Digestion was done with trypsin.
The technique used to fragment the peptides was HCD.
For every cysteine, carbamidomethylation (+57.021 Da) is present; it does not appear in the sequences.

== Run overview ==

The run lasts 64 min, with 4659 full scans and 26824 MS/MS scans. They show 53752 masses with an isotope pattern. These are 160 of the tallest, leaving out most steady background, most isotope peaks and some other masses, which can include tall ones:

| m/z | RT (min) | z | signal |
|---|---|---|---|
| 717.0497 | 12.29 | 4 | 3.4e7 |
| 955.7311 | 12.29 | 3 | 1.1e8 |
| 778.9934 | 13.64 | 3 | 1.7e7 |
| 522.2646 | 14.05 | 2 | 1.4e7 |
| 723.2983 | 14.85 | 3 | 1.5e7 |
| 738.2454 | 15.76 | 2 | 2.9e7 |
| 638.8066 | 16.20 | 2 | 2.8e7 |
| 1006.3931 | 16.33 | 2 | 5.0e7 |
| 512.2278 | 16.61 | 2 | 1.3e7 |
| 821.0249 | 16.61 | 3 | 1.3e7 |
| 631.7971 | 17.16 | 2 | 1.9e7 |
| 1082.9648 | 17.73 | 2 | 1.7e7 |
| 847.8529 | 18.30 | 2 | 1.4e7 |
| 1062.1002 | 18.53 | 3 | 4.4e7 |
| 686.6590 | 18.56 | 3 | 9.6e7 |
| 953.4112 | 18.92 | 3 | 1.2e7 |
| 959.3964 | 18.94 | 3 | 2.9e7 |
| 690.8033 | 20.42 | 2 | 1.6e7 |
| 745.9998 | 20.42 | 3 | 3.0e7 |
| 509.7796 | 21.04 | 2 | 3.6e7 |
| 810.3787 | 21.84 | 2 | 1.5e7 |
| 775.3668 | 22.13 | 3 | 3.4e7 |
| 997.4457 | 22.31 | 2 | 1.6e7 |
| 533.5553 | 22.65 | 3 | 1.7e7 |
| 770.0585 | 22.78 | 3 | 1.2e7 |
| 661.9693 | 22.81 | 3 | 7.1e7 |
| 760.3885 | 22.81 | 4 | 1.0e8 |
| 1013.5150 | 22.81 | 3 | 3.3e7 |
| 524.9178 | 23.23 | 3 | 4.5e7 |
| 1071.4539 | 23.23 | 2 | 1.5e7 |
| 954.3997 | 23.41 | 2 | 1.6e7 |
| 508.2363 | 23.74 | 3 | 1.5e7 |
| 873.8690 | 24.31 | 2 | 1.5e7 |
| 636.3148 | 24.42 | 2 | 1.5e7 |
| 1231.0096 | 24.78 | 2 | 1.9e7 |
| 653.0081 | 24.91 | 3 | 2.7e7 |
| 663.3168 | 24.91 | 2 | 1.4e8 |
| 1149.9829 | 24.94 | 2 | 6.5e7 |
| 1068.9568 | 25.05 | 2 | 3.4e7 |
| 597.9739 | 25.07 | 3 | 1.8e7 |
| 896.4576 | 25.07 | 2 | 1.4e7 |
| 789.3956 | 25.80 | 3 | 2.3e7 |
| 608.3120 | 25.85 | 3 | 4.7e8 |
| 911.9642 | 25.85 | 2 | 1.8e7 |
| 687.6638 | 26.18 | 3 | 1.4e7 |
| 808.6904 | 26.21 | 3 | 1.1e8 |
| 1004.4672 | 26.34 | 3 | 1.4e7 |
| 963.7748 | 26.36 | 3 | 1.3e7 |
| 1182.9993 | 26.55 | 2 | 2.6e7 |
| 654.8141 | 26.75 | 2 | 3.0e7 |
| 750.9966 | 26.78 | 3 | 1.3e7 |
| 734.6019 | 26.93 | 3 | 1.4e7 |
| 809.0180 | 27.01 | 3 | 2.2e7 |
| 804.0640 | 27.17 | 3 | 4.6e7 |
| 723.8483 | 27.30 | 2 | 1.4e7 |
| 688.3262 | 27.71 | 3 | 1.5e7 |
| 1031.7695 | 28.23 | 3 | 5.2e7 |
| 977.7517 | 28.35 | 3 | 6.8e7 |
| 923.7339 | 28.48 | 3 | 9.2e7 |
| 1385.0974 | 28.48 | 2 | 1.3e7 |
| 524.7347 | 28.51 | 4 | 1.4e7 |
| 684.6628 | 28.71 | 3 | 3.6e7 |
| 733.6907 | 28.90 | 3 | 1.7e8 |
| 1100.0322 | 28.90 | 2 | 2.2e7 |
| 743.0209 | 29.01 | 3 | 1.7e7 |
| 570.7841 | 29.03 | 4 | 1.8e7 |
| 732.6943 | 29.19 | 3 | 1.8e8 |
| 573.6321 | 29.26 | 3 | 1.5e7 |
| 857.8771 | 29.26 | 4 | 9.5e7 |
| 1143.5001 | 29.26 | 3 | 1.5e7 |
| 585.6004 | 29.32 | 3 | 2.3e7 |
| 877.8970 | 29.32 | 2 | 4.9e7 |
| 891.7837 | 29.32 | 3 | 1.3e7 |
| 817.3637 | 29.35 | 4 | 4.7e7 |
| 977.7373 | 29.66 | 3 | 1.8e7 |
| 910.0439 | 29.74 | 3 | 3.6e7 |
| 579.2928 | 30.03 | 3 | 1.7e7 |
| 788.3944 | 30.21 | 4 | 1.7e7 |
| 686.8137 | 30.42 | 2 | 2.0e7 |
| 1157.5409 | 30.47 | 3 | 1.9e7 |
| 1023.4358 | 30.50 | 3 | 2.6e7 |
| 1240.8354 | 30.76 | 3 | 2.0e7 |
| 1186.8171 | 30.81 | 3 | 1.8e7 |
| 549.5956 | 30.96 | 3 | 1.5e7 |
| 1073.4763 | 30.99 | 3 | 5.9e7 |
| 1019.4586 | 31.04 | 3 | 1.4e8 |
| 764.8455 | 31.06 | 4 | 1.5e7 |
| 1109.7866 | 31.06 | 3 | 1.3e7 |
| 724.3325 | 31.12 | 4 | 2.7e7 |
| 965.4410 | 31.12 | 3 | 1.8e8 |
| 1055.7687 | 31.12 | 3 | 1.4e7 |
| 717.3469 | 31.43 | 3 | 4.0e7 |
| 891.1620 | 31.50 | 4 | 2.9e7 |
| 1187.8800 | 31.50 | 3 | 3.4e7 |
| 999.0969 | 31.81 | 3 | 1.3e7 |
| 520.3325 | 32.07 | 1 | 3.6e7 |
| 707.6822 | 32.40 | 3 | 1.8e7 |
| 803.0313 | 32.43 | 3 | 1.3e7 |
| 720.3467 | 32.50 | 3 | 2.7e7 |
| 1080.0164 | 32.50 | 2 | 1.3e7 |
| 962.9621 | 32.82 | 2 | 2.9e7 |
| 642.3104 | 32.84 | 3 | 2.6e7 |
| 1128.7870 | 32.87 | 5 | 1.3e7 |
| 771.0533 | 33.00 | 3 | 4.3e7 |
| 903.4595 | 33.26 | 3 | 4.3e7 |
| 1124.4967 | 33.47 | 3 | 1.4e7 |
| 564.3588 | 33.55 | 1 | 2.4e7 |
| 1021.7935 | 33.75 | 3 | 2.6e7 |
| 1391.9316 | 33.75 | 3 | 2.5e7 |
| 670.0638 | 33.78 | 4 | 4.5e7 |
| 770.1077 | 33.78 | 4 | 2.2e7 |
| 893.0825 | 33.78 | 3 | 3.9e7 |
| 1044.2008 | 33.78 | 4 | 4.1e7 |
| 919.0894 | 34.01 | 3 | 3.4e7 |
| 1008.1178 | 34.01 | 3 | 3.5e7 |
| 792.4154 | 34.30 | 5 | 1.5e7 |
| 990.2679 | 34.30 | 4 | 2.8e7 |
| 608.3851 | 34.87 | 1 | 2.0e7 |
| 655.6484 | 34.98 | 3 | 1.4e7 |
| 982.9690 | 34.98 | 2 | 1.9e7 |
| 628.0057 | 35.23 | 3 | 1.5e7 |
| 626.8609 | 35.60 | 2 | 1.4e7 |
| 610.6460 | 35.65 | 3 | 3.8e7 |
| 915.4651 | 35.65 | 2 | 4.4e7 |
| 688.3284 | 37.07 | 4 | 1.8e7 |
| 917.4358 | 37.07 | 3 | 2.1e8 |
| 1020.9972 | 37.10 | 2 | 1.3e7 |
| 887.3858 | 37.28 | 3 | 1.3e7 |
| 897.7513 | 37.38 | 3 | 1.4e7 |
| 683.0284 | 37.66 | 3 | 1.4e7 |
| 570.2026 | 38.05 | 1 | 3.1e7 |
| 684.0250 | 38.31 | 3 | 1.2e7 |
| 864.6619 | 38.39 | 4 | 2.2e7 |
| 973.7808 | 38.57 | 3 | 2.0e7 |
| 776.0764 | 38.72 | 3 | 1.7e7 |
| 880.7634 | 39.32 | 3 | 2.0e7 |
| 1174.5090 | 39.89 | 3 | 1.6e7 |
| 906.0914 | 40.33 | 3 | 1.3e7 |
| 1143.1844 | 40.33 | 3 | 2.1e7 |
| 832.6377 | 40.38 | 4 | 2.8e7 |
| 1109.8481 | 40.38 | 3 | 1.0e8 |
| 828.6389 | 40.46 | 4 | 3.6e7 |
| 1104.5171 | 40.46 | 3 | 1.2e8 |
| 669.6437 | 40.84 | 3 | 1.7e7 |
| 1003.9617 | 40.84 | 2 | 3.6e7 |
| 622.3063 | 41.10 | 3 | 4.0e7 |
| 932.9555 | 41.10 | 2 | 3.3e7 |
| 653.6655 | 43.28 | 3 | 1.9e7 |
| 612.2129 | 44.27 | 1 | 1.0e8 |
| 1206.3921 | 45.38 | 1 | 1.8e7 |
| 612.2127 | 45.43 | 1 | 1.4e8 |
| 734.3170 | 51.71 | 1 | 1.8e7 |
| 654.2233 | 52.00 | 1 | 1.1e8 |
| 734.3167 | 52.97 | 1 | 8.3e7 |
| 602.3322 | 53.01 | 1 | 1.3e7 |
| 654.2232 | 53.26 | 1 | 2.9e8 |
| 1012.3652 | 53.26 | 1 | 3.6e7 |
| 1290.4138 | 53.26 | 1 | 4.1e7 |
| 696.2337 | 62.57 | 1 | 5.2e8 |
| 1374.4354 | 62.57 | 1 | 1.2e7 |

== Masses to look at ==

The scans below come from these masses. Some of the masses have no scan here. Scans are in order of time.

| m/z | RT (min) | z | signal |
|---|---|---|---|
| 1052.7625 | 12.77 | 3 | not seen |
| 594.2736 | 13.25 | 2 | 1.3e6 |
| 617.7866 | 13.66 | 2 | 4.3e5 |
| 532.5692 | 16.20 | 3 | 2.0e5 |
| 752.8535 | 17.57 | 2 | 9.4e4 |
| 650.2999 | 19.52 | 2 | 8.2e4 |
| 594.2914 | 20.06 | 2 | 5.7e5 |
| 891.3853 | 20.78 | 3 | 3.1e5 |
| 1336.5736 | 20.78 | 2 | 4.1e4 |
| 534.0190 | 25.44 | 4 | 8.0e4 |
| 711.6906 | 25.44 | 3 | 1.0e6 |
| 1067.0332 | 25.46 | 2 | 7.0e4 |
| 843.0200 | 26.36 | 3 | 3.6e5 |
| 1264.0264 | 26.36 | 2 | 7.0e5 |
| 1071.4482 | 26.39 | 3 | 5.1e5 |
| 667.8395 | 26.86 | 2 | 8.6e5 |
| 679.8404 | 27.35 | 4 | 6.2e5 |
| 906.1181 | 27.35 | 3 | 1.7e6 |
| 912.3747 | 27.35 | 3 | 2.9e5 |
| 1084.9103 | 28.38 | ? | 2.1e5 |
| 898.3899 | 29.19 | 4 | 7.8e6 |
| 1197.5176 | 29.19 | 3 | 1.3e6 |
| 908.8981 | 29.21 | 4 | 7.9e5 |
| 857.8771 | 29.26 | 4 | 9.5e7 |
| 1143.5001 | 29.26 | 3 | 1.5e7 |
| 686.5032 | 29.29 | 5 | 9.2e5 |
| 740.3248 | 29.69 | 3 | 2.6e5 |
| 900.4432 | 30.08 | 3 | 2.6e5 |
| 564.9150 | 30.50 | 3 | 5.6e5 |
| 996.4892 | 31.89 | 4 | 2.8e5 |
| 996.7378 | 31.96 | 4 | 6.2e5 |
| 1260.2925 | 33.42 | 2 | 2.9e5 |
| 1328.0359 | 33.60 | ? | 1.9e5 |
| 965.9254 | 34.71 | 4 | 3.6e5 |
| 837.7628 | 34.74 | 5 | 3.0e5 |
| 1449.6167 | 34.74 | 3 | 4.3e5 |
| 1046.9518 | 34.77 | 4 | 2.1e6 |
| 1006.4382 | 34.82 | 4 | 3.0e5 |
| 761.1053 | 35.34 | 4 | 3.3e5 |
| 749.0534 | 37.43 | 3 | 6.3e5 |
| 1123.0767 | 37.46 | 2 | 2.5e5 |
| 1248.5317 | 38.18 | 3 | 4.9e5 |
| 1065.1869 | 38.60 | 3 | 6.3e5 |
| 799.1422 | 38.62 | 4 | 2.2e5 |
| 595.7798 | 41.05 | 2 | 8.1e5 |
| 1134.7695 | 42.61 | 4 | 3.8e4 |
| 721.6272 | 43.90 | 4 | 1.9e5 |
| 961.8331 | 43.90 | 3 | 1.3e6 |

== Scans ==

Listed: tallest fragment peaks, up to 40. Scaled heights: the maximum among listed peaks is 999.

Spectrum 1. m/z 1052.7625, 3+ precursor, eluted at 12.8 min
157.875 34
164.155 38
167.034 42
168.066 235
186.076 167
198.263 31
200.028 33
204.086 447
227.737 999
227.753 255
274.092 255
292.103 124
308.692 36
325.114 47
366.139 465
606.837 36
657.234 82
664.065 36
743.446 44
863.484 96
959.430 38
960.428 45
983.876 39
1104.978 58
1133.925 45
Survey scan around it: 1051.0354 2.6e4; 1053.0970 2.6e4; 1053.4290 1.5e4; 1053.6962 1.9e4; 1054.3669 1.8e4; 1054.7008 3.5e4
Fragment annotation: -
Call: no confident match

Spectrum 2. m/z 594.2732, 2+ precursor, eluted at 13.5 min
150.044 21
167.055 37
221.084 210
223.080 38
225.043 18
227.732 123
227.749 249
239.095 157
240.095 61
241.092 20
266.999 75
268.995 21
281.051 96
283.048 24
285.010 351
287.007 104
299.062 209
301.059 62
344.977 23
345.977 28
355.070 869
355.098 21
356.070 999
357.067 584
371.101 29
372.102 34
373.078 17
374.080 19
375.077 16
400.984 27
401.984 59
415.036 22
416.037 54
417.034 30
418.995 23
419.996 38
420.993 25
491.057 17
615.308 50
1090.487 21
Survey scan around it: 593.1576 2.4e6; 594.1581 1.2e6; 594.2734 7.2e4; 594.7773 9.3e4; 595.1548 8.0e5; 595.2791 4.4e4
Fragment annotation: y14 1090.487
Call: PGGGGGGPGSGSTSR (uncertain)

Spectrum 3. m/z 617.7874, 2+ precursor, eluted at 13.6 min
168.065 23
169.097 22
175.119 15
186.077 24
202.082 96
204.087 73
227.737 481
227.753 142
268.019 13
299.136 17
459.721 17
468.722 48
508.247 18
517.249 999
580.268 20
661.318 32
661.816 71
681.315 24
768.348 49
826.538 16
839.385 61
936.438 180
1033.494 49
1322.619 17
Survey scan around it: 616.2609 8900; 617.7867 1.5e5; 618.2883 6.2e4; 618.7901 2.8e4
Fragment annotation: y1 175.119, y6 580.268, y7 681.315, y8 768.348, y9 839.385, y10 936.438, y10 2+ 468.722, y11 1033.494, y11 2+ 517.249, b2 202.082, b3 299.136, y10-H2O 2+ 459.721, y11-H2O 2+ 508.247, internal PA 169.097
Call: SNPPASTSSGSSR (secure)

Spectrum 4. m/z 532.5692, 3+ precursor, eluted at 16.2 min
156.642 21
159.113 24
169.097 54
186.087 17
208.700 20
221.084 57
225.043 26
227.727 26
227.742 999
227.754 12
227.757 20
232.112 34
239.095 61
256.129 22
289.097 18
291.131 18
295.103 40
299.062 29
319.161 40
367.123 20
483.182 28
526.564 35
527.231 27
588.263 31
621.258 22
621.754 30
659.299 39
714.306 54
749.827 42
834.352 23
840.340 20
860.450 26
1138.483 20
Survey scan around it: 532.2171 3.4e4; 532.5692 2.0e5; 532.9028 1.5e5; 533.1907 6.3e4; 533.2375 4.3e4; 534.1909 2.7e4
Fragment annotation: y3 319.161, y6 588.263, y7 659.299, y12 2+ 621.258, y14 2+ 714.306, y15 2+ 749.827, b2 169.097, b3 256.129, p-H2O 3+ 526.564, y12 2+ 13C 621.754
Call: PASVSENHDAGPDGDK (probable)

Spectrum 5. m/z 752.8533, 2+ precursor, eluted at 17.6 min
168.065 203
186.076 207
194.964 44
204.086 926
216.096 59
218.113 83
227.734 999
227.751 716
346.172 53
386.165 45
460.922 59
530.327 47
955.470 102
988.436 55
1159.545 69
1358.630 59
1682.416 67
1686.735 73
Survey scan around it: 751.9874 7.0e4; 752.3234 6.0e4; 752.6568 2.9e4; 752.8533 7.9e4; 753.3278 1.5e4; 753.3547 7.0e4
Fragment annotation: y2 218.113, y3 346.172, y9 988.436, b2 216.096, b11 1159.545, b13 1358.630, b4-H2O 386.165
Call: NTSTINNGTQQQAQ (probable)

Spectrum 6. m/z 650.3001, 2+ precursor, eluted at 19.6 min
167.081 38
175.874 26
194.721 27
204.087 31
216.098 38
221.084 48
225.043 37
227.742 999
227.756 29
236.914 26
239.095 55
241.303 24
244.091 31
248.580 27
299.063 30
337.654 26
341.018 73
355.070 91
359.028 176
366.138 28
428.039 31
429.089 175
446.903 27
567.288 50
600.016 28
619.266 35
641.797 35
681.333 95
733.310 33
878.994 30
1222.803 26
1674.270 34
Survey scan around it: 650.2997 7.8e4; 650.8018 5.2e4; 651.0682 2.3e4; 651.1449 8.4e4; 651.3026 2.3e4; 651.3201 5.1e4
Fragment annotation: y6 619.266, y7 733.310, b5 567.288, b6 681.333, y2-NH3 244.091, p-NH3 2+ 641.797
Call: NPQNINPSSSQN (uncertain)

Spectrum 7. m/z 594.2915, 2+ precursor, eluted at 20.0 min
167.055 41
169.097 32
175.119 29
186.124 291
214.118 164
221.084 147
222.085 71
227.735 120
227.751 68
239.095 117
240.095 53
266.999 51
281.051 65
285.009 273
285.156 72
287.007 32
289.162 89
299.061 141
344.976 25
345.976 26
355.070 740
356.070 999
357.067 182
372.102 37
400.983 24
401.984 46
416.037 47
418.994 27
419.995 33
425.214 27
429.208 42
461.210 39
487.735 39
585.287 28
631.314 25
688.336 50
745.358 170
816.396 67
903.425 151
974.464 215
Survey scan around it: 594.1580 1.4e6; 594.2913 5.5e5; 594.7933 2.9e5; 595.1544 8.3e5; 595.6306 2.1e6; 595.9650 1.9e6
Fragment annotation: y1 175.119, y3 289.162, y5 461.210, y7 631.314, y8 688.336, y9 745.358, y10 816.396, y11 903.425, y12 974.464, y12 2+ 487.735, b2 214.118, b3 285.156, b5-H2O 425.214, a2 186.124, p-H2O 2+ 585.287
Call: NVASAGGGIGDGGR (secure)

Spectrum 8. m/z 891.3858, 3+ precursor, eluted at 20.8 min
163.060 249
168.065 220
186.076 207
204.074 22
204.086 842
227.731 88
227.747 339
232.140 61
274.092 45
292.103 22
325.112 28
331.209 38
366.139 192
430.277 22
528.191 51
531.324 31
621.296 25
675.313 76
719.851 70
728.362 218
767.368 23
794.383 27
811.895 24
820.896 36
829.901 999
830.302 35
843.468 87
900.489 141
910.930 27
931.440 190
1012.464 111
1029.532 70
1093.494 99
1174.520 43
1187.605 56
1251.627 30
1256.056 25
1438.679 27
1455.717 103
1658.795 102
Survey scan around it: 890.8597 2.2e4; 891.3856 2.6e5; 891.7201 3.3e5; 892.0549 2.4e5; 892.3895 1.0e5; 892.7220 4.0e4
Fragment annotation: y2 232.140, y3 331.209, y4 430.277, y5 531.324, y8 843.468, y9 900.489, y10 1029.532, y12 1187.605, oxonium HexNAc-2H2O 168.065, oxonium HexNAc-H2O 186.076, oxonium HexNAc 204.086, oxonium HexHexNAc 366.139, oxonium Hex2HexNAc 528.191, Y2 3+ 621.296, Y3 3+ 675.313, Y0 2+ 728.362, Y1 2+ 829.901, Y2 2+ 931.440, Y3 2+ 1012.464, Y4 2+ 1093.494, Y5 2+ 1174.520, Y0 1455.717, Y1 1658.795
Call: GPNGTEGPSQTVVGR with an N-glycan of about 1216 Da, composition not settled (probable)

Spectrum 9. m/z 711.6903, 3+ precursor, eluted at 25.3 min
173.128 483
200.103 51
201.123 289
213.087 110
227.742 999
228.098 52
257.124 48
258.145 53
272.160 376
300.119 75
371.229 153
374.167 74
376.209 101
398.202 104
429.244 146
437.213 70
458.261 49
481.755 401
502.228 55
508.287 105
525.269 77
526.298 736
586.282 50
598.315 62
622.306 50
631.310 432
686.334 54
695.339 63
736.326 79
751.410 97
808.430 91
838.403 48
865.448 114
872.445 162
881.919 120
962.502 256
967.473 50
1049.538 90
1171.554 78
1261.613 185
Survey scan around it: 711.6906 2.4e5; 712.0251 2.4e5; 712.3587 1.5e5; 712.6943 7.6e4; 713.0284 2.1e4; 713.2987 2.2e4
Fragment annotation: y4 429.244, y5 526.298, y7 751.410, y7 2+ 376.209, y8 808.430, y9 865.448, y10 962.502, y10 2+ 481.755, y11 1049.538, y11 2+ 525.269, y13 1261.613, y13 2+ 631.310, y14 2+ 695.339, y17 2+ 838.403, y18 2+ 881.919, b2 201.123, b3 272.160, b4 371.229, b5 458.261, b9 872.445, b12 1171.554, y2-NH3 258.145, y13-H2O 2+ 622.306, y14-H2O 2+ 686.334, b7-H2O 598.315, a2 173.128, internal AQ 200.103, internal PD 213.087, internal QQ 257.124, internal PDS 300.119, internal SSAQ 374.167, internal PGGPQ 437.213
Call: SLAVSSAQQPDSPGGPQPPGQK (secure)

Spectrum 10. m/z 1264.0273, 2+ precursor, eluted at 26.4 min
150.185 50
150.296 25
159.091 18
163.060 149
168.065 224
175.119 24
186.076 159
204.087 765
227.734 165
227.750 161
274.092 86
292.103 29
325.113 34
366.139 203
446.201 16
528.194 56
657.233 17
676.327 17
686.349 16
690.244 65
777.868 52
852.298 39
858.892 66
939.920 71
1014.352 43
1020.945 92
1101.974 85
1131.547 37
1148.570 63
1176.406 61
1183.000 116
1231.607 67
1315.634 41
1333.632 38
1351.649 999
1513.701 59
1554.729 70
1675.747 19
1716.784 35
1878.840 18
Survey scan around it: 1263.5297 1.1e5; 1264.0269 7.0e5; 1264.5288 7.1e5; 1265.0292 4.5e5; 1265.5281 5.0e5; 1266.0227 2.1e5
Fragment annotation: y1 175.119, b6 686.349, y4-NH3 446.201, oxonium HexNAc-2H2O 168.065, oxonium HexNAc-H2O 186.076, oxonium HexNAc 204.087, oxonium HexHexNAc 366.139, oxonium Hex2HexNAc 528.194, Y1 2+ 676.327, Y2 2+ 777.868, Y3 2+ 858.892, Y4 2+ 939.920, Y5 2+ 1020.945, Y0 1148.570, Y1 1351.649, Y2 1554.729, Y3 1716.784, Y4 1878.840, immonium W 159.091
Call: GTEWLVNSSR plus an N-glycan near 1378 Da; its composition is open (probable)

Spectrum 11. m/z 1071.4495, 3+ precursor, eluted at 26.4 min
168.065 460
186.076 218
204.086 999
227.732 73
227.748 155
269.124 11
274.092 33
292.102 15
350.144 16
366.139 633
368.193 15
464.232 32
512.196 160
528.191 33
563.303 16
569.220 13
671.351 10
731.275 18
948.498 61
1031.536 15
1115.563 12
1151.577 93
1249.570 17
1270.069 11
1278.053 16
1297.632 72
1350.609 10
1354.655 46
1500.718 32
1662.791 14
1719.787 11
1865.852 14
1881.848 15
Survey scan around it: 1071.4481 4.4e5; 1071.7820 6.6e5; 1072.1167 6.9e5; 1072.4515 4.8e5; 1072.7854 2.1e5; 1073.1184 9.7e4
Fragment annotation: y3 464.232, y4 563.303, b6 671.351, b3-H2O 269.124, b4-H2O 368.193, oxonium HexNAc-2H2O 168.065, oxonium HexNAc-H2O 186.076, oxonium HexNAc 204.086, oxonium NeuAc-H2O 274.092, oxonium NeuAc 292.102, oxonium HexHexNAc 366.139, oxonium HexHexNAcFuc 512.196, oxonium Hex2HexNAc 528.191, Y0 948.498, Y1 1151.577, Y1+Fuc 1297.632, Y2 1354.655, Y2+Fuc 1500.718
Call: N[Glycan:HexNAc5Hex5Fuc1NeuAc1]ATVVWMK as its M+1 isotope (probable)

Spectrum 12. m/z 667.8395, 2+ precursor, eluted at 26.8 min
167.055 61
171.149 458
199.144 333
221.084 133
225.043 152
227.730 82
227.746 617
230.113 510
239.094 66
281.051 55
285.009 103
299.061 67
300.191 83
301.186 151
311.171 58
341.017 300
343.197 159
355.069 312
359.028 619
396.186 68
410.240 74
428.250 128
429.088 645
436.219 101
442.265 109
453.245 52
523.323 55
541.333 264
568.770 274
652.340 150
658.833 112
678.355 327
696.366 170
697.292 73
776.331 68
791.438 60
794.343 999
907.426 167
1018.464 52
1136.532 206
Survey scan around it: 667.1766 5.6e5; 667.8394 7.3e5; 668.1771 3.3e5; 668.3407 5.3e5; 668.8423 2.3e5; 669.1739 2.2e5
Fragment annotation: y3 301.186, y7 697.292, y8 794.343, y9 907.426, y11 1136.532, y11 2+ 568.770, b2 199.144, b3 300.191, b4 428.250, b5 541.333, y8-H3PO4 696.366, y8-H2O 776.331, y10-NH3 1018.464, b4-H2O 410.240, b5-H2O 523.323, a2 171.149, p-H2O 2+ 658.833, internal TQ 230.113, internal TQL 343.197, internal VTQL 442.265
Call: VVTQLPGATS[Phospho]PGK (probable); or VVTQLPGAT[Phospho]SPGK (outside chance)

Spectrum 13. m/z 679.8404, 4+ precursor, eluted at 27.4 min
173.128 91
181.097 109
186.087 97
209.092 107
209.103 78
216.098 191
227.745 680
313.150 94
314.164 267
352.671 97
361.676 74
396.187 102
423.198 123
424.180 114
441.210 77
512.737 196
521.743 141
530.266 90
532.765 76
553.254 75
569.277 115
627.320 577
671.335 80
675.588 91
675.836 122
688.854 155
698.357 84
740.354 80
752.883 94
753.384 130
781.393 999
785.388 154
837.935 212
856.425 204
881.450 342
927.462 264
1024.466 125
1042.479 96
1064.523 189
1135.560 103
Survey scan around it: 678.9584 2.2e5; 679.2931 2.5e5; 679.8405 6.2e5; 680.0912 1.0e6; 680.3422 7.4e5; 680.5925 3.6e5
Fragment annotation: y5 530.266, y6 627.320, y6 2+ 314.164, y7 698.357, y8 785.388, y9 856.425, y10 927.462, y11 1064.523, y11 2+ 532.765, y12 1135.560, y14 2+ 688.854, y15 2+ 752.883, y16 2+ 781.393, y17 2+ 837.935, y18 2+ 881.450, b3 313.150, b4 441.210, b7 740.354, b10 1042.479, b2-NH3 209.092, b4-H2O 423.198, b4-NH3 424.180, b10-H2O 1024.466, p-NH3 4+ 675.588, internal GQ 186.087, internal AH 209.103, internal SQ 216.098, p-NH3 4+ 13C 675.836, y15 2+ 13C 753.384
Call: QPSQPTTSQSLGQLQAHAASAPGSNPR (secure)

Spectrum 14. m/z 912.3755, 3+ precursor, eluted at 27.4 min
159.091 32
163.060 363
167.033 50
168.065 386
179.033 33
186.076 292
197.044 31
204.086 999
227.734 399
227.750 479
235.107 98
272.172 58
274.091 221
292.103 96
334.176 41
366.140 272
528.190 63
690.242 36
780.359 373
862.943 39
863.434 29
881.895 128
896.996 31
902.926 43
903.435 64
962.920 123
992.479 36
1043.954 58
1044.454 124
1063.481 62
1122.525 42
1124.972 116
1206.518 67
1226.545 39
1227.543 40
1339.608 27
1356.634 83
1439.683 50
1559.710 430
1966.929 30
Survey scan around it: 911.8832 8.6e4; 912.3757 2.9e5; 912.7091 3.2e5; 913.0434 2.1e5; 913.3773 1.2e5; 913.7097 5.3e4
Fragment annotation: y2 272.172, y9 1122.525, b2 235.107, b3 334.176, oxonium HexNAc-2H2O 168.065, oxonium HexNAc-H2O 186.076, oxonium HexNAc 204.086, oxonium HexHexNAc 366.140, oxonium Hex2HexNAc 528.190, Y1 2+ 780.359, Y2 2+ 881.895, Y3 2+ 962.920, Y4 2+ 1043.954, Y5 2+ 1124.972, Y0 1356.634, Y1 1559.710, immonium W 159.091, Y4 2+ 13C 1044.454
Call: YAVYWNSSNPR plus an N-glycan near 1378 Da; its composition is open (probable)

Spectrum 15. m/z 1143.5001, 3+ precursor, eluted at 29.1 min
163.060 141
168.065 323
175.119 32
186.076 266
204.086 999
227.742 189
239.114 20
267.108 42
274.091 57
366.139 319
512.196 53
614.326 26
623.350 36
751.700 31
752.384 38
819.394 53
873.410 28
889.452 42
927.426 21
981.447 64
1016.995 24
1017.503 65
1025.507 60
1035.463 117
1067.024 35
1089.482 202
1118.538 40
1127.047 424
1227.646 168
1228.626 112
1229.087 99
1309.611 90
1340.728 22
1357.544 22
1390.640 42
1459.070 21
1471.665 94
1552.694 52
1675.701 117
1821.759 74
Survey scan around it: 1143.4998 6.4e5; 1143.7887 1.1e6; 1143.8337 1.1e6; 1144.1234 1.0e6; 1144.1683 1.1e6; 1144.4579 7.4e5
Fragment annotation: y1 175.119, y5 623.350, y7 889.452, y8 1017.503, y10 1227.646, y10 2+ 614.326, y11 1340.728, b2 267.108, a2 239.114, oxonium HexNAc-2H2O 168.065, oxonium HexNAc-H2O 186.076, oxonium HexNAc 204.086, oxonium HexHexNAc 366.139, Y1 3+ 751.700, Y2 3+ 819.394, Y3 3+ 873.410, Y4 3+ 927.426, Y5 3+ 981.447, Y0 2+ 1025.507, Y1 2+ 1127.047, Y3 2+ 1309.611, Y4 2+ 1390.640, Y5 2+ 1471.665
Call: HENNTNLPIQHEFSLTR, glycosylated (about 1378 Da of glycan, composition uncertain) (probable)

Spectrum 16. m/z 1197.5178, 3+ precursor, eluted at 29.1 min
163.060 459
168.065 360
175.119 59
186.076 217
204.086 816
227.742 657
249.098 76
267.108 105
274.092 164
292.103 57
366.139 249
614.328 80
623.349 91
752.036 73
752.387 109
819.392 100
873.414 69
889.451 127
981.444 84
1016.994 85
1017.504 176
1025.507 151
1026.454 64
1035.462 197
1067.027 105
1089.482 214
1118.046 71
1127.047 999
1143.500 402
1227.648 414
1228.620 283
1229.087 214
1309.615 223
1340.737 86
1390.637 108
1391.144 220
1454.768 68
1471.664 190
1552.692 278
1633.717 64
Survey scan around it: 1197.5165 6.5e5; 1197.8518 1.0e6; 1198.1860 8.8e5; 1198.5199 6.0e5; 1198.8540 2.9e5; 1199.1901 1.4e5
Fragment annotation: y1 175.119, y5 623.349, y6 752.387, y7 889.451, y8 1017.504, y10 1227.648, y10 2+ 614.328, y11 1340.737, y12 1454.768, b2 267.108, b2-H2O 249.098, oxonium HexNAc-2H2O 168.065, oxonium HexNAc-H2O 186.076, oxonium HexNAc 204.086, oxonium HexHexNAc 366.139, Y2 3+ 819.392, Y3 3+ 873.414, Y5 3+ 981.444, Y0 2+ 1025.507, Y1 2+ 1127.047, Y3 2+ 1309.615, Y4 2+ 1390.637, Y5 2+ 1471.664, Y4 2+ 13C 1391.144
Call: HENNTNLPIQHEFSLTR with an N-glycan of about 1541 Da, composition not settled (probable)

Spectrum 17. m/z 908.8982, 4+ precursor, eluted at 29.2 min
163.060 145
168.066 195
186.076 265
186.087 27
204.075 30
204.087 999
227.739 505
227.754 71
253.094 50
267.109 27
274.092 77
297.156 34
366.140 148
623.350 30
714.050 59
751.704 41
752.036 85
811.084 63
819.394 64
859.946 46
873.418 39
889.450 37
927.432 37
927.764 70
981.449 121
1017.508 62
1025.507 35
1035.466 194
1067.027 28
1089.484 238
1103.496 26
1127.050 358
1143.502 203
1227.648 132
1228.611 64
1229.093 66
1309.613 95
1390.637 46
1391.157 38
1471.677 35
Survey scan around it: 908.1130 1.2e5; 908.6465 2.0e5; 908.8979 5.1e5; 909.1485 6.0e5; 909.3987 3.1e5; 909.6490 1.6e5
Fragment annotation: y5 623.350, y7 889.450, y7 3+ 297.156, y8 1017.508, y10 1227.648, b2 267.109, oxonium HexNAc-2H2O 168.066, oxonium HexNAc-H2O 186.076, oxonium HexNAc 204.087, oxonium HexHexNAc 366.140, Y1 3+ 751.704, Y2 3+ 819.394, Y3 3+ 873.418, Y4 3+ 927.432, Y5 3+ 981.449, Y0 2+ 1025.507, Y1 2+ 1127.050, Y3 2+ 1309.613, Y4 2+ 1390.637, Y5 2+ 1471.677, Y1 3+ 13C 752.036, Y4 3+ 13C 927.764
Call: HENNTNLPIQHEFSLTR, glycosylated (about 1582 Da of glycan, composition uncertain), taking the precursor as the M+1 isotope peak (probable)

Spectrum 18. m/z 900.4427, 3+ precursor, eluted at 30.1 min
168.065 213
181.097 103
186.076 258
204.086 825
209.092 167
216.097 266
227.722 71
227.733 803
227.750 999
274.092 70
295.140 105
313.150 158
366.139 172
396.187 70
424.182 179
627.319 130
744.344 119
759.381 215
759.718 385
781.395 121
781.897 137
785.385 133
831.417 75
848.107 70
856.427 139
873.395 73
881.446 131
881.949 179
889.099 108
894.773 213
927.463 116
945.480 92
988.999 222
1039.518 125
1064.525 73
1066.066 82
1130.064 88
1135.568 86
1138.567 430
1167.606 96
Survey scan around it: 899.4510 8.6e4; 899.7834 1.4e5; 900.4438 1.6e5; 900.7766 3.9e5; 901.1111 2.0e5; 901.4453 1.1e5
Relative to scan 13, this peptide measures about 17.03 Da lighter. The peaks in common include scan 13's y6, y8, y9, y10, y11, y12, y16 2+ and y18 2+. Shifted by that mass: scan 13's b4 to 424.182.
Fragment annotation: y6 627.319, y8 785.385, y9 856.427, y10 927.463, y11 1064.525, y12 1135.568, y16 2+ 781.395, y18 2+ 881.446, y19 2+ 945.480, y20 2+ 988.999, y21 2+ 1039.518, y23 2+ 1138.567, b2 209.092, b4 424.182, y23-NH3 2+ 1130.064, a2 181.097, a4 396.187, p-NH3 3+ 894.773, internal PSQ-H2O 295.140, internal PSQ 313.150, y16 2+ 13C 781.897, y18 2+ 13C 881.949
Call: [Gln->pyro-Glu]-QPSQPTTSQSLGQLQAHAASAPGSNPR (secure)

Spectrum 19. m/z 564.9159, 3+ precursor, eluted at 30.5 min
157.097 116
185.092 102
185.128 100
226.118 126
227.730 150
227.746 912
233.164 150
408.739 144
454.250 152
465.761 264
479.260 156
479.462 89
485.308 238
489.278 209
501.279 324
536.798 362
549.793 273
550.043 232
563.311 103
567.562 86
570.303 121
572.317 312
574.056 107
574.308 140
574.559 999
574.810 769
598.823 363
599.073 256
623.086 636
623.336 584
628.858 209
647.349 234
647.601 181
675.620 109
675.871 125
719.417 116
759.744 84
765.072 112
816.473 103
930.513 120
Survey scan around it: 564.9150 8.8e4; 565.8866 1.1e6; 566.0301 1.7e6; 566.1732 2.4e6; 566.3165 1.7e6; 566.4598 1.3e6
Fragment annotation: -
Call: FAAYFQQGDMESNGK (uncertain)

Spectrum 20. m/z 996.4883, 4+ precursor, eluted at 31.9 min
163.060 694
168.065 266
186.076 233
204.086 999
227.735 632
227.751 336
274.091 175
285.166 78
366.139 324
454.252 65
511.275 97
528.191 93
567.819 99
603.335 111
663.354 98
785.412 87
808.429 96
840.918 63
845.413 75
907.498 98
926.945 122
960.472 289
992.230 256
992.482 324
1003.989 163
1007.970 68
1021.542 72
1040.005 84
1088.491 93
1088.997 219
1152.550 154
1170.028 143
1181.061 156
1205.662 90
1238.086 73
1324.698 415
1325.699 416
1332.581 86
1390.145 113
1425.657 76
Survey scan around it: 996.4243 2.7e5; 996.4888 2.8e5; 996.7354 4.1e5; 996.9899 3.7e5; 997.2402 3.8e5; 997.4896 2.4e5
Fragment annotation: y7 785.412, y17 2+ 960.472, y18 2+ 1003.989, y21 2+ 1152.550, y22 2+ 1181.061, y23 2+ 1238.086, b2 285.166, b7 808.429, b8 907.498, b8 2+ 454.252, b9 1021.542, b9 2+ 511.275, b10 2+ 567.819, b11 1205.662, b11 2+ 603.335, p-NH3 4+ 992.230, p-NH3 4+ 13C 992.482
Call: QRPPESLVNLASDTNGPEASPSPCRPQPQSPLGNQEK (probable)

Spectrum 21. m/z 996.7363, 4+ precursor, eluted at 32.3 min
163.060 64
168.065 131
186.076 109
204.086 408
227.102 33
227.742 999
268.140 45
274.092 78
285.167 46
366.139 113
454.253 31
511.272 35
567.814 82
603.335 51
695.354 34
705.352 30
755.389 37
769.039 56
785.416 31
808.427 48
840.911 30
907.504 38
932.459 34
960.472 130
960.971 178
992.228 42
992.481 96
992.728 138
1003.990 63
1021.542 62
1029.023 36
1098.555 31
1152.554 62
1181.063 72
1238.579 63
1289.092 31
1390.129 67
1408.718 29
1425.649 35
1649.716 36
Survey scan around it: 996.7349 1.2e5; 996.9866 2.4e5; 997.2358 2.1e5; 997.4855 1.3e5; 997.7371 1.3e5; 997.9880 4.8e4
Against scan 20, the neutral mass is about 0.99 Da heavier. Shared peaks include scan 20's b9 2+, b10 2+, b11 2+, y7, y17 2+, y18 2+, y21 2+ and y22 2+. Shifted by that mass, divided by the ion's charge: that scan's y23 2+ to 1238.579.
Fragment annotation: y7 785.416, y17 2+ 960.472, y18 2+ 1003.990, y21 2+ 1152.554, y22 2+ 1181.063, y23 2+ 1238.579, y24 2+ 1289.092, y26 2+ 1390.129, y27 2+ 1425.649, b2 285.167, b7 808.427, b8 907.504, b8 2+ 454.253, b9 1021.542, b9 2+ 511.272, b10 2+ 567.814, b11 2+ 603.335, b16 2+ 840.911, b2-NH3 268.140, p-H2O 4+ 992.228, p-NH3 4+ 992.481, y17 2+ 13C 960.971, p-NH3 4+ 13C 992.728
Call: QRPPESLVNLASDTN[Deamidated]GPEASPSPCRPQPQSPLGNQEK (probable)

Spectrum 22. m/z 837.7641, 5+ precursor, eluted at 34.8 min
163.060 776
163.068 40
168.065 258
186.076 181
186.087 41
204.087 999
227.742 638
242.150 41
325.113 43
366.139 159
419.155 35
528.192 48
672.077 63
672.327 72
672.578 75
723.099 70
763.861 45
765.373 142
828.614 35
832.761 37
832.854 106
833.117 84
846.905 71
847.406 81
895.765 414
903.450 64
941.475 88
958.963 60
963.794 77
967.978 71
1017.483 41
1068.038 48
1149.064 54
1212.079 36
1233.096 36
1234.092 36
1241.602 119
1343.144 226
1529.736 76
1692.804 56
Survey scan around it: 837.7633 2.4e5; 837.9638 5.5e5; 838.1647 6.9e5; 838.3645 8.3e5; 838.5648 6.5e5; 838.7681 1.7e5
Fragment annotation: y13 1529.736, y13 2+ 765.373, y14 1692.804, y14 2+ 846.905, y15 2+ 903.450, y19 2+ 1149.064, b2 186.087, y16-NH3 2+ 958.963, b4-NH3 419.155, oxonium HexNAc-2H2O 168.065, oxonium HexNAc-H2O 186.076, oxonium HexNAc 204.087, oxonium HexHexNAc 366.139, oxonium Hex2HexNAc 528.192, Y1 4+ 672.077, Y1 3+ 895.765, Y3 3+ 1017.483, Y0 2+ 1241.602, Y1 2+ 1343.144, internal LQ 242.150, Y1 4+ 13C 672.327, Y1 4+ 13C2 672.578, y14 2+ 13C 847.406
Call: AN[Glycan:HexNAc2Hex8]YSLQIYPDESHYFHSVALK (probable)

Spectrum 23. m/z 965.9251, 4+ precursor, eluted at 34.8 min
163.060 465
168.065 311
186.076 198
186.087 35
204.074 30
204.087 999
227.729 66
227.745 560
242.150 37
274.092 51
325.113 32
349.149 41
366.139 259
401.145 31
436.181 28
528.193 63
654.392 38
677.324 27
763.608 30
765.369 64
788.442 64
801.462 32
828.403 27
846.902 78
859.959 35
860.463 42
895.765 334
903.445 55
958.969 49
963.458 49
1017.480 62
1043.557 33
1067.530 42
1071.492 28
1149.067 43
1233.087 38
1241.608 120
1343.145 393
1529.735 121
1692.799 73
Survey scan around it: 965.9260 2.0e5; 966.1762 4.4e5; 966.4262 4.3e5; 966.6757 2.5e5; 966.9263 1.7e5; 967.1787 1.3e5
Fragment annotation: y6 654.392, y7 801.462, y13 1529.735, y13 2+ 765.369, y14 1692.799, y14 2+ 846.902, y15 2+ 903.445, y18 2+ 1067.530, y19 2+ 1149.067, b2 186.087, b3 349.149, b4 436.181, b6 677.324, y16-NH3 2+ 958.969, oxonium HexNAc-2H2O 168.065, oxonium HexNAc-H2O 186.076, oxonium HexNAc 204.087, oxonium HexHexNAc 366.139, oxonium Hex2HexNAc 528.193, Y1 3+ 895.765, Y2 3+ 963.458, Y3 3+ 1017.480, Y4 3+ 1071.492, Y0 2+ 1241.608, Y1 2+ 1343.145, internal LQ 242.150
Call: ANYSLQIYPDESHYFHSVALK with an N-glycan of about 1378 Da, composition not settled (probable)

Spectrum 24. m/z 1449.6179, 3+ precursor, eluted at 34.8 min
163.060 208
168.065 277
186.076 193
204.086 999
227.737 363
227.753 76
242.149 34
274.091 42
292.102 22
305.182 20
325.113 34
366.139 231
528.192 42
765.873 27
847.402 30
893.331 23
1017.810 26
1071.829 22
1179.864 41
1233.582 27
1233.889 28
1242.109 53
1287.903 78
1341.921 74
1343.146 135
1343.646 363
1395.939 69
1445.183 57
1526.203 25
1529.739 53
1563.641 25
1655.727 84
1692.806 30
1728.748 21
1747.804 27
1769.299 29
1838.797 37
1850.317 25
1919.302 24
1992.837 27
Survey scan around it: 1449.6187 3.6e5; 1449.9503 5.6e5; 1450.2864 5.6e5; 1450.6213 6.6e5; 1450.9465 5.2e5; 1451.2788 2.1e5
Fragment annotation: -
Call: not identified

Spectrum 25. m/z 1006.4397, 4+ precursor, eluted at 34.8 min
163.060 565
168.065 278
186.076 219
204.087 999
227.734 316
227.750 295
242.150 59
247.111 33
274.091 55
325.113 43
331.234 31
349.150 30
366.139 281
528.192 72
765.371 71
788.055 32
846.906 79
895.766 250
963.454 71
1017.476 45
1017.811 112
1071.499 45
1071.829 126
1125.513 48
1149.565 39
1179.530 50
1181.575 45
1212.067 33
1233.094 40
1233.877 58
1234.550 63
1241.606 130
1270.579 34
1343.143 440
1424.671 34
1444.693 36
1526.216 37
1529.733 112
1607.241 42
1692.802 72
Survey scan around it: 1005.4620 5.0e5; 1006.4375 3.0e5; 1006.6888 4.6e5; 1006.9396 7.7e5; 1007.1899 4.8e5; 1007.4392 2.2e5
Fragment annotation: y3 331.234, y13 1529.733, y13 2+ 765.371, y14 1692.802, y14 2+ 846.906, b3 349.150, oxonium HexNAc-2H2O 168.065, oxonium HexNAc-H2O 186.076, oxonium HexNAc 204.087, oxonium HexHexNAc 366.139, oxonium Hex2HexNAc 528.192, Y1 3+ 895.766, Y2 3+ 963.454, Y3 3+ 1017.476, Y4 3+ 1071.499, Y5 3+ 1125.513, Y0 2+ 1241.606, Y1 2+ 1343.143, Y2 2+ 1444.693, internal LQ 242.150, Y3 3+ 13C 1017.811, Y4 3+ 13C 1071.829
Call: ANYSLQIYPDESHYFHSVALK with an N-glycan of about 1541 Da, composition not settled (probable)

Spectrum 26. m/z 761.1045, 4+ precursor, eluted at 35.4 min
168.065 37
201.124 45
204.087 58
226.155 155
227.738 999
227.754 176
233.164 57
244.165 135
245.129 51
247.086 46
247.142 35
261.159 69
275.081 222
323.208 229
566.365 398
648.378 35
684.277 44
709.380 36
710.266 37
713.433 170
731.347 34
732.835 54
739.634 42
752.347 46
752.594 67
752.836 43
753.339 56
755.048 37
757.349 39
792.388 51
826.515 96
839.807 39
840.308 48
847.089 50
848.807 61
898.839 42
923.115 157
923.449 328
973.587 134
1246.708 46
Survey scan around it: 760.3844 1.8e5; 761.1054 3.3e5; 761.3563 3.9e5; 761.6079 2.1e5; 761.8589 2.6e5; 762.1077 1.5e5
Fragment annotation: y2 244.165, y5 566.365, y6 713.433, y7 826.515, y8 973.587, y11 1246.708, y25 3+ 923.115, b2 275.081, b15 2+ 848.807, y2-H2O 226.155, b15-H2O 2+ 839.807, a2 247.086, internal PPK 323.208, b15-H2O 2+ 13C 840.308, y25 3+ 13C 923.449
Call: NCGGDCKPCICTGSEVSSVFIFPPKPK (probable)

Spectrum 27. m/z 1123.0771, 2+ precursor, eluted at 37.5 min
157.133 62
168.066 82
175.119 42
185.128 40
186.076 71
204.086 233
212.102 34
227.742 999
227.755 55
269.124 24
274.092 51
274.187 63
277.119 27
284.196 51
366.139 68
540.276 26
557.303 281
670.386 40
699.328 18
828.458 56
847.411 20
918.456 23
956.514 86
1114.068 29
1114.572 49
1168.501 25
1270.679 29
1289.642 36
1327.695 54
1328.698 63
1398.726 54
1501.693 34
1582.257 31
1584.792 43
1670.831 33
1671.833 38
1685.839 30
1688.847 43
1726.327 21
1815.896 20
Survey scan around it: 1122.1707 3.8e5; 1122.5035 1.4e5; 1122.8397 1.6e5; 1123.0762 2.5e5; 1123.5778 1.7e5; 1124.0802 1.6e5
Fragment annotation: y1 175.119, y2 274.187, y5 557.303, y6 670.386, y8 828.458, y10 956.514, y13 1270.679, y14 1327.695, y15 1398.726, y17 1584.792, y18 1685.839, b2 185.128, b3 284.196, b8 847.411, b9 918.456, b13 1289.642, b18 1688.847, y5-NH3 540.276, b18-H2O 1670.831, b18-NH3 1671.833, a2 157.133, p-H2O 2+ 1114.068, p-NH3 2+ 1114.572, y14 13C 1328.698
Call: AIVFETGEAGSNLGAGTLPGEVR (secure)

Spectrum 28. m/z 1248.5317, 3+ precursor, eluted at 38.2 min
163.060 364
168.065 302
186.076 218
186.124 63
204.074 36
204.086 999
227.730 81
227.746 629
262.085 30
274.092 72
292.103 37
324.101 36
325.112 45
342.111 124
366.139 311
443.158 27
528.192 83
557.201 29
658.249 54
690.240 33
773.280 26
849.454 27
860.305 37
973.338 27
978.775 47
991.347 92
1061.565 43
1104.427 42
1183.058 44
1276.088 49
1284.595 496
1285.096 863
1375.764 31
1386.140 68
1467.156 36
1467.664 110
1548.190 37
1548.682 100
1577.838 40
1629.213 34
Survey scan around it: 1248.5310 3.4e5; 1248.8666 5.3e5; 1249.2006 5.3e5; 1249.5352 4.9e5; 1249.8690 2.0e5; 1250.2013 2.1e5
Fragment annotation: y2 342.111, y3 443.158, y5 557.201, y6 658.249, y7 773.280, y8 860.305, y9 991.347, y10 1104.427, b10 1061.565, y2-H2O 324.101, y9-H2O 973.338, oxonium HexNAc-2H2O 168.065, oxonium HexNAc-H2O 186.076, oxonium HexNAc 204.086, oxonium HexHexNAc 366.139, oxonium Hex2HexNAc 528.192, Y0 2+ 1183.058, Y1 2+ 1284.595, Y2 2+ 1386.140, Y3 2+ 1467.156, Y4 2+ 1548.190, Y5 2+ 1629.213, internal GK 186.124, internal TC 262.085, Y1 2+ 13C 1285.096, Y3 2+ 13C 1467.664, Y4 2+ 13C 1548.682
Call: STGKPTLYNVSLIMSDTGGTCY plus an N-glycan near 1378 Da; its composition is open (probable)

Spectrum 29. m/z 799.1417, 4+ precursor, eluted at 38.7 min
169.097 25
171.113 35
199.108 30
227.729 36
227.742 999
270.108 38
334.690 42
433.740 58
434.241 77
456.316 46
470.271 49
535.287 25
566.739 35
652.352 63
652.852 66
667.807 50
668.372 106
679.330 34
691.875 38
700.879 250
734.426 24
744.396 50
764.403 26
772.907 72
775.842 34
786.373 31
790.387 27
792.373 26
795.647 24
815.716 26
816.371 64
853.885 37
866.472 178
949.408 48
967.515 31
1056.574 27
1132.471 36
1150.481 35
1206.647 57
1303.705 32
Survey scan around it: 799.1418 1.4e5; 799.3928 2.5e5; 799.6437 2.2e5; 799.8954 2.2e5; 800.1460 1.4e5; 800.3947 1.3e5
Fragment annotation: y4 470.271, y6 668.372, y6 2+ 334.690, y8 866.472, y8 2+ 433.740, y9 967.515, y12 1206.647, y13 1303.705, y13 2+ 652.352, y14 2+ 700.879, y15 2+ 744.396, y16 2+ 772.907, b10 949.408, b13 1150.481, y14-H2O 2+ 691.875, b13-H2O 1132.471, internal PPPAA 434.241, internal PPPAAT 535.287, y13 2+ 13C 652.852
Call: SPGAFDMSGVGGSLAESVGSPPPAATPTPTPPTR (probable)

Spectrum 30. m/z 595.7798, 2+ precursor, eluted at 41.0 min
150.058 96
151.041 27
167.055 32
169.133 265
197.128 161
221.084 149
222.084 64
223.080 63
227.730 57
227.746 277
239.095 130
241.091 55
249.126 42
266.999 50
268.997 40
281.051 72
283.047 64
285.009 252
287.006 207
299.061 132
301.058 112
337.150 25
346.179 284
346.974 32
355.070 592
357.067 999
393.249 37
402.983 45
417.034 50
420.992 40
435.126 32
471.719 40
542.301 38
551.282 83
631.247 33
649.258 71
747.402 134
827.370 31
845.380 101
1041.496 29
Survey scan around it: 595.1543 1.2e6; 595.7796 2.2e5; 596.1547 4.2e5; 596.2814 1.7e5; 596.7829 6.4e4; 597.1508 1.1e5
Fragment annotation: y1 150.058, y2 249.126, y3 346.179, y5 542.301, b6 649.258, b8 845.380, b10 1041.496, b4-H2O 435.126, b6-H3PO4 551.282, b6-H2O 631.247, b8-H3PO4 747.402, b8-H2O 827.370
Call: SPTS[Phospho]PVPVPVM (uncertain); or S[Phospho]PTSPVPVPVM (outside chance)

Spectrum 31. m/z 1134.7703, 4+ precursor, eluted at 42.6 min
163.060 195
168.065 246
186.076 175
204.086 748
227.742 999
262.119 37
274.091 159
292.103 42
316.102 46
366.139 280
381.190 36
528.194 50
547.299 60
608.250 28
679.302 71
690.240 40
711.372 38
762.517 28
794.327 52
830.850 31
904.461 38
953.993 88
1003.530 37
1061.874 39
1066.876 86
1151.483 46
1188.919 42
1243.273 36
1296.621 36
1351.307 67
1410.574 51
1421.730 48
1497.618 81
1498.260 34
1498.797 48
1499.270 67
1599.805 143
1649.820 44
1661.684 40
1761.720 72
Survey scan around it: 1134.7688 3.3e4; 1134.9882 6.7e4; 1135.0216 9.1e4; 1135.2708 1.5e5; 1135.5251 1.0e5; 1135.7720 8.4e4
Fragment annotation: y4 547.299, y13 1421.730, y13 2+ 711.372, y15 1649.820, y17 2+ 904.461, y18 2+ 953.993, y19 2+ 1003.530, oxonium HexNAc-2H2O 168.065, oxonium HexNAc-H2O 186.076, oxonium HexNAc 204.086, oxonium HexHexNAc 366.139, oxonium Hex2HexNAc 528.194, Y1 3+ 1066.876, Y5 3+ 1296.621, Y0 2+ 1498.260, Y1 2+ 1599.805
Call: AFINGTGVETVVSADLPNAHGLAVDWVSR with an N-glycan of about 1541 Da, composition not settled (probable)

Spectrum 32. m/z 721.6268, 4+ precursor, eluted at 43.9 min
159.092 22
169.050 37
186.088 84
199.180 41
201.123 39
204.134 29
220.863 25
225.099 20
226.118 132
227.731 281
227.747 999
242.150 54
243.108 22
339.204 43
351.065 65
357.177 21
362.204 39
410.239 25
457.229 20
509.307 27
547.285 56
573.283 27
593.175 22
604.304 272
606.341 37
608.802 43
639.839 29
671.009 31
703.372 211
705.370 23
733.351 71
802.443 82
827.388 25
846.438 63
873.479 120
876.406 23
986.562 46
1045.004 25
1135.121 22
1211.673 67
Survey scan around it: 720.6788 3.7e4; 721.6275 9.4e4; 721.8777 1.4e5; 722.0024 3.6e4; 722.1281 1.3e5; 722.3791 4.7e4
Fragment annotation: y2 204.134, y4 362.204, y6 547.285, y7 604.304, y8 703.372, y9 802.443, y10 873.479, y11 986.562, y13 1211.673, y13 2+ 606.341, b2 242.150, b3 357.177, b7 733.351, b8 846.438, internal GGQ 243.108, internal LPQ 339.204, internal PQIA 410.239, internal DLDL 457.229, internal PQIAV 509.307
Call: LQDAFSAIGQNADLDLPQIAVVGGQSAGK (probable)

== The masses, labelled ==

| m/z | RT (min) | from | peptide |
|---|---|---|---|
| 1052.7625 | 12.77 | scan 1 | unknown |
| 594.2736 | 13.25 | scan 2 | PGGGGGGPGSGSTSR (uncertain) |
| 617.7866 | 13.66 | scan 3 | SNPPASTSSGSSR |
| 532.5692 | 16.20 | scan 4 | PASVSENHDAGPDGDK |
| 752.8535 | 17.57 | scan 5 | NTSTINNGTQQQAQ |
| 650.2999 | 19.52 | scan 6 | NPQNINPSSSQN (uncertain) |
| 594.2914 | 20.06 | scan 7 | NVASAGGGIGDGGR |
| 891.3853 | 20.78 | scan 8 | GPNGTEGPSQTVVGR plus an N-glycan near 1216 Da; its composition is open |
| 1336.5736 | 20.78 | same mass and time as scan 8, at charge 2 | GPNGTEGPSQTVVGR plus an N-glycan near 1216 Da; its composition is open |
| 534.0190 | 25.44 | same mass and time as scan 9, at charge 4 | SLAVSSAQQPDSPGGPQPPGQK |
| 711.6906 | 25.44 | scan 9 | SLAVSSAQQPDSPGGPQPPGQK |
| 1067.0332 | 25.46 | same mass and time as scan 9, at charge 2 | SLAVSSAQQPDSPGGPQPPGQK |
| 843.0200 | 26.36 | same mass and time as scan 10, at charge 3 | GTEWLVNSSR carrying about 1378 Da of N-glycan of unsettled composition |
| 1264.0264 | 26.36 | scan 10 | GTEWLVNSSR with an N-glycan of about 1378 Da, composition not settled |
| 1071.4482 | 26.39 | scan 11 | N[Glycan:HexNAc5Hex5Fuc1NeuAc1]ATVVWMK as its M+1 isotope |
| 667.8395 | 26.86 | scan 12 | VVTQLPGATS[Phospho]PGK (site uncertain) |
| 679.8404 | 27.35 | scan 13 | QPSQPTTSQSLGQLQAHAASAPGSNPR |
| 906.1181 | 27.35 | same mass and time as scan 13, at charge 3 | QPSQPTTSQSLGQLQAHAASAPGSNPR |
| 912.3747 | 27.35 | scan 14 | YAVYWNSSNPR, glycosylated (about 1378 Da of glycan, composition uncertain) |
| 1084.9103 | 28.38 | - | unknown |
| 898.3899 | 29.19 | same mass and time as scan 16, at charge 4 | HENNTNLPIQHEFSLTR carrying about 1541 Da of N-glycan of unsettled composition |
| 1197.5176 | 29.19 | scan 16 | HENNTNLPIQHEFSLTR, glycosylated (about 1541 Da of glycan, composition uncertain) |
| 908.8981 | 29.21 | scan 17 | HENNTNLPIQHEFSLTR carrying about 1582 Da of N-glycan of unsettled composition, taking the precursor as the M+1 isotope peak |
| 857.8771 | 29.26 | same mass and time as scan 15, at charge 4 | HENNTNLPIQHEFSLTR carrying about 1378 Da of N-glycan of unsettled composition |
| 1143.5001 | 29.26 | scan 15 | HENNTNLPIQHEFSLTR with an N-glycan of about 1378 Da, composition not settled |
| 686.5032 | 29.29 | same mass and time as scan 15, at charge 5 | HENNTNLPIQHEFSLTR carrying about 1378 Da of N-glycan of unsettled composition |
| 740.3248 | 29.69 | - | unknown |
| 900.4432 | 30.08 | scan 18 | [Gln->pyro-Glu]-QPSQPTTSQSLGQLQAHAASAPGSNPR |
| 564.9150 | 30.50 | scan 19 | FAAYFQQGDMESNGK (uncertain) |
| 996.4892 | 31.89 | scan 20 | QRPPESLVNLASDTNGPEASPSPCRPQPQSPLGNQEK |
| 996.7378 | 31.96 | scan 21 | QRPPESLVNLASDTN[Deamidated]GPEASPSPCRPQPQSPLGNQEK |
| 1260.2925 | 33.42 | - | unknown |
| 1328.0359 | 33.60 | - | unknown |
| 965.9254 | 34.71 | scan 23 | ANYSLQIYPDESHYFHSVALK with an N-glycan of about 1378 Da, composition not settled |
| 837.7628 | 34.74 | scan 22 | AN[Glycan:HexNAc2Hex8]YSLQIYPDESHYFHSVALK |
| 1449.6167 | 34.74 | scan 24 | unknown |
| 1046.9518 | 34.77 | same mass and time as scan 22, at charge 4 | AN[Glycan:HexNAc2Hex8]YSLQIYPDESHYFHSVALK |
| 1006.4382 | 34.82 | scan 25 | ANYSLQIYPDESHYFHSVALK with an N-glycan of about 1541 Da, composition not settled |
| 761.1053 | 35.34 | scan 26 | NCGGDCKPCICTGSEVSSVFIFPPKPK |
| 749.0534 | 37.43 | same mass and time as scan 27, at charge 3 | AIVFETGEAGSNLGAGTLPGEVR |
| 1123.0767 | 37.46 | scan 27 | AIVFETGEAGSNLGAGTLPGEVR |
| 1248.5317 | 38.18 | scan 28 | STGKPTLYNVSLIMSDTGGTCY carrying about 1378 Da of N-glycan of unsettled composition |
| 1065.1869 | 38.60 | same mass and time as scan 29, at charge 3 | SPGAFDMSGVGGSLAESVGSPPPAATPTPTPPTR |
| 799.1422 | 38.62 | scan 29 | SPGAFDMSGVGGSLAESVGSPPPAATPTPTPPTR |
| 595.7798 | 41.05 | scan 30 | SPTS[Phospho]PVPVPVM (site uncertain) |
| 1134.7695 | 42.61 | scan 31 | AFINGTGVETVVSADLPNAHGLAVDWVSR plus an N-glycan near 1541 Da; its composition is open |
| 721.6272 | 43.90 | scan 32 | LQDAFSAIGQNADLDLPQIAVVGGQSAGK |
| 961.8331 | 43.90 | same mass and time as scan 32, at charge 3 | LQDAFSAIGQNADLDLPQIAVVGGQSAGK |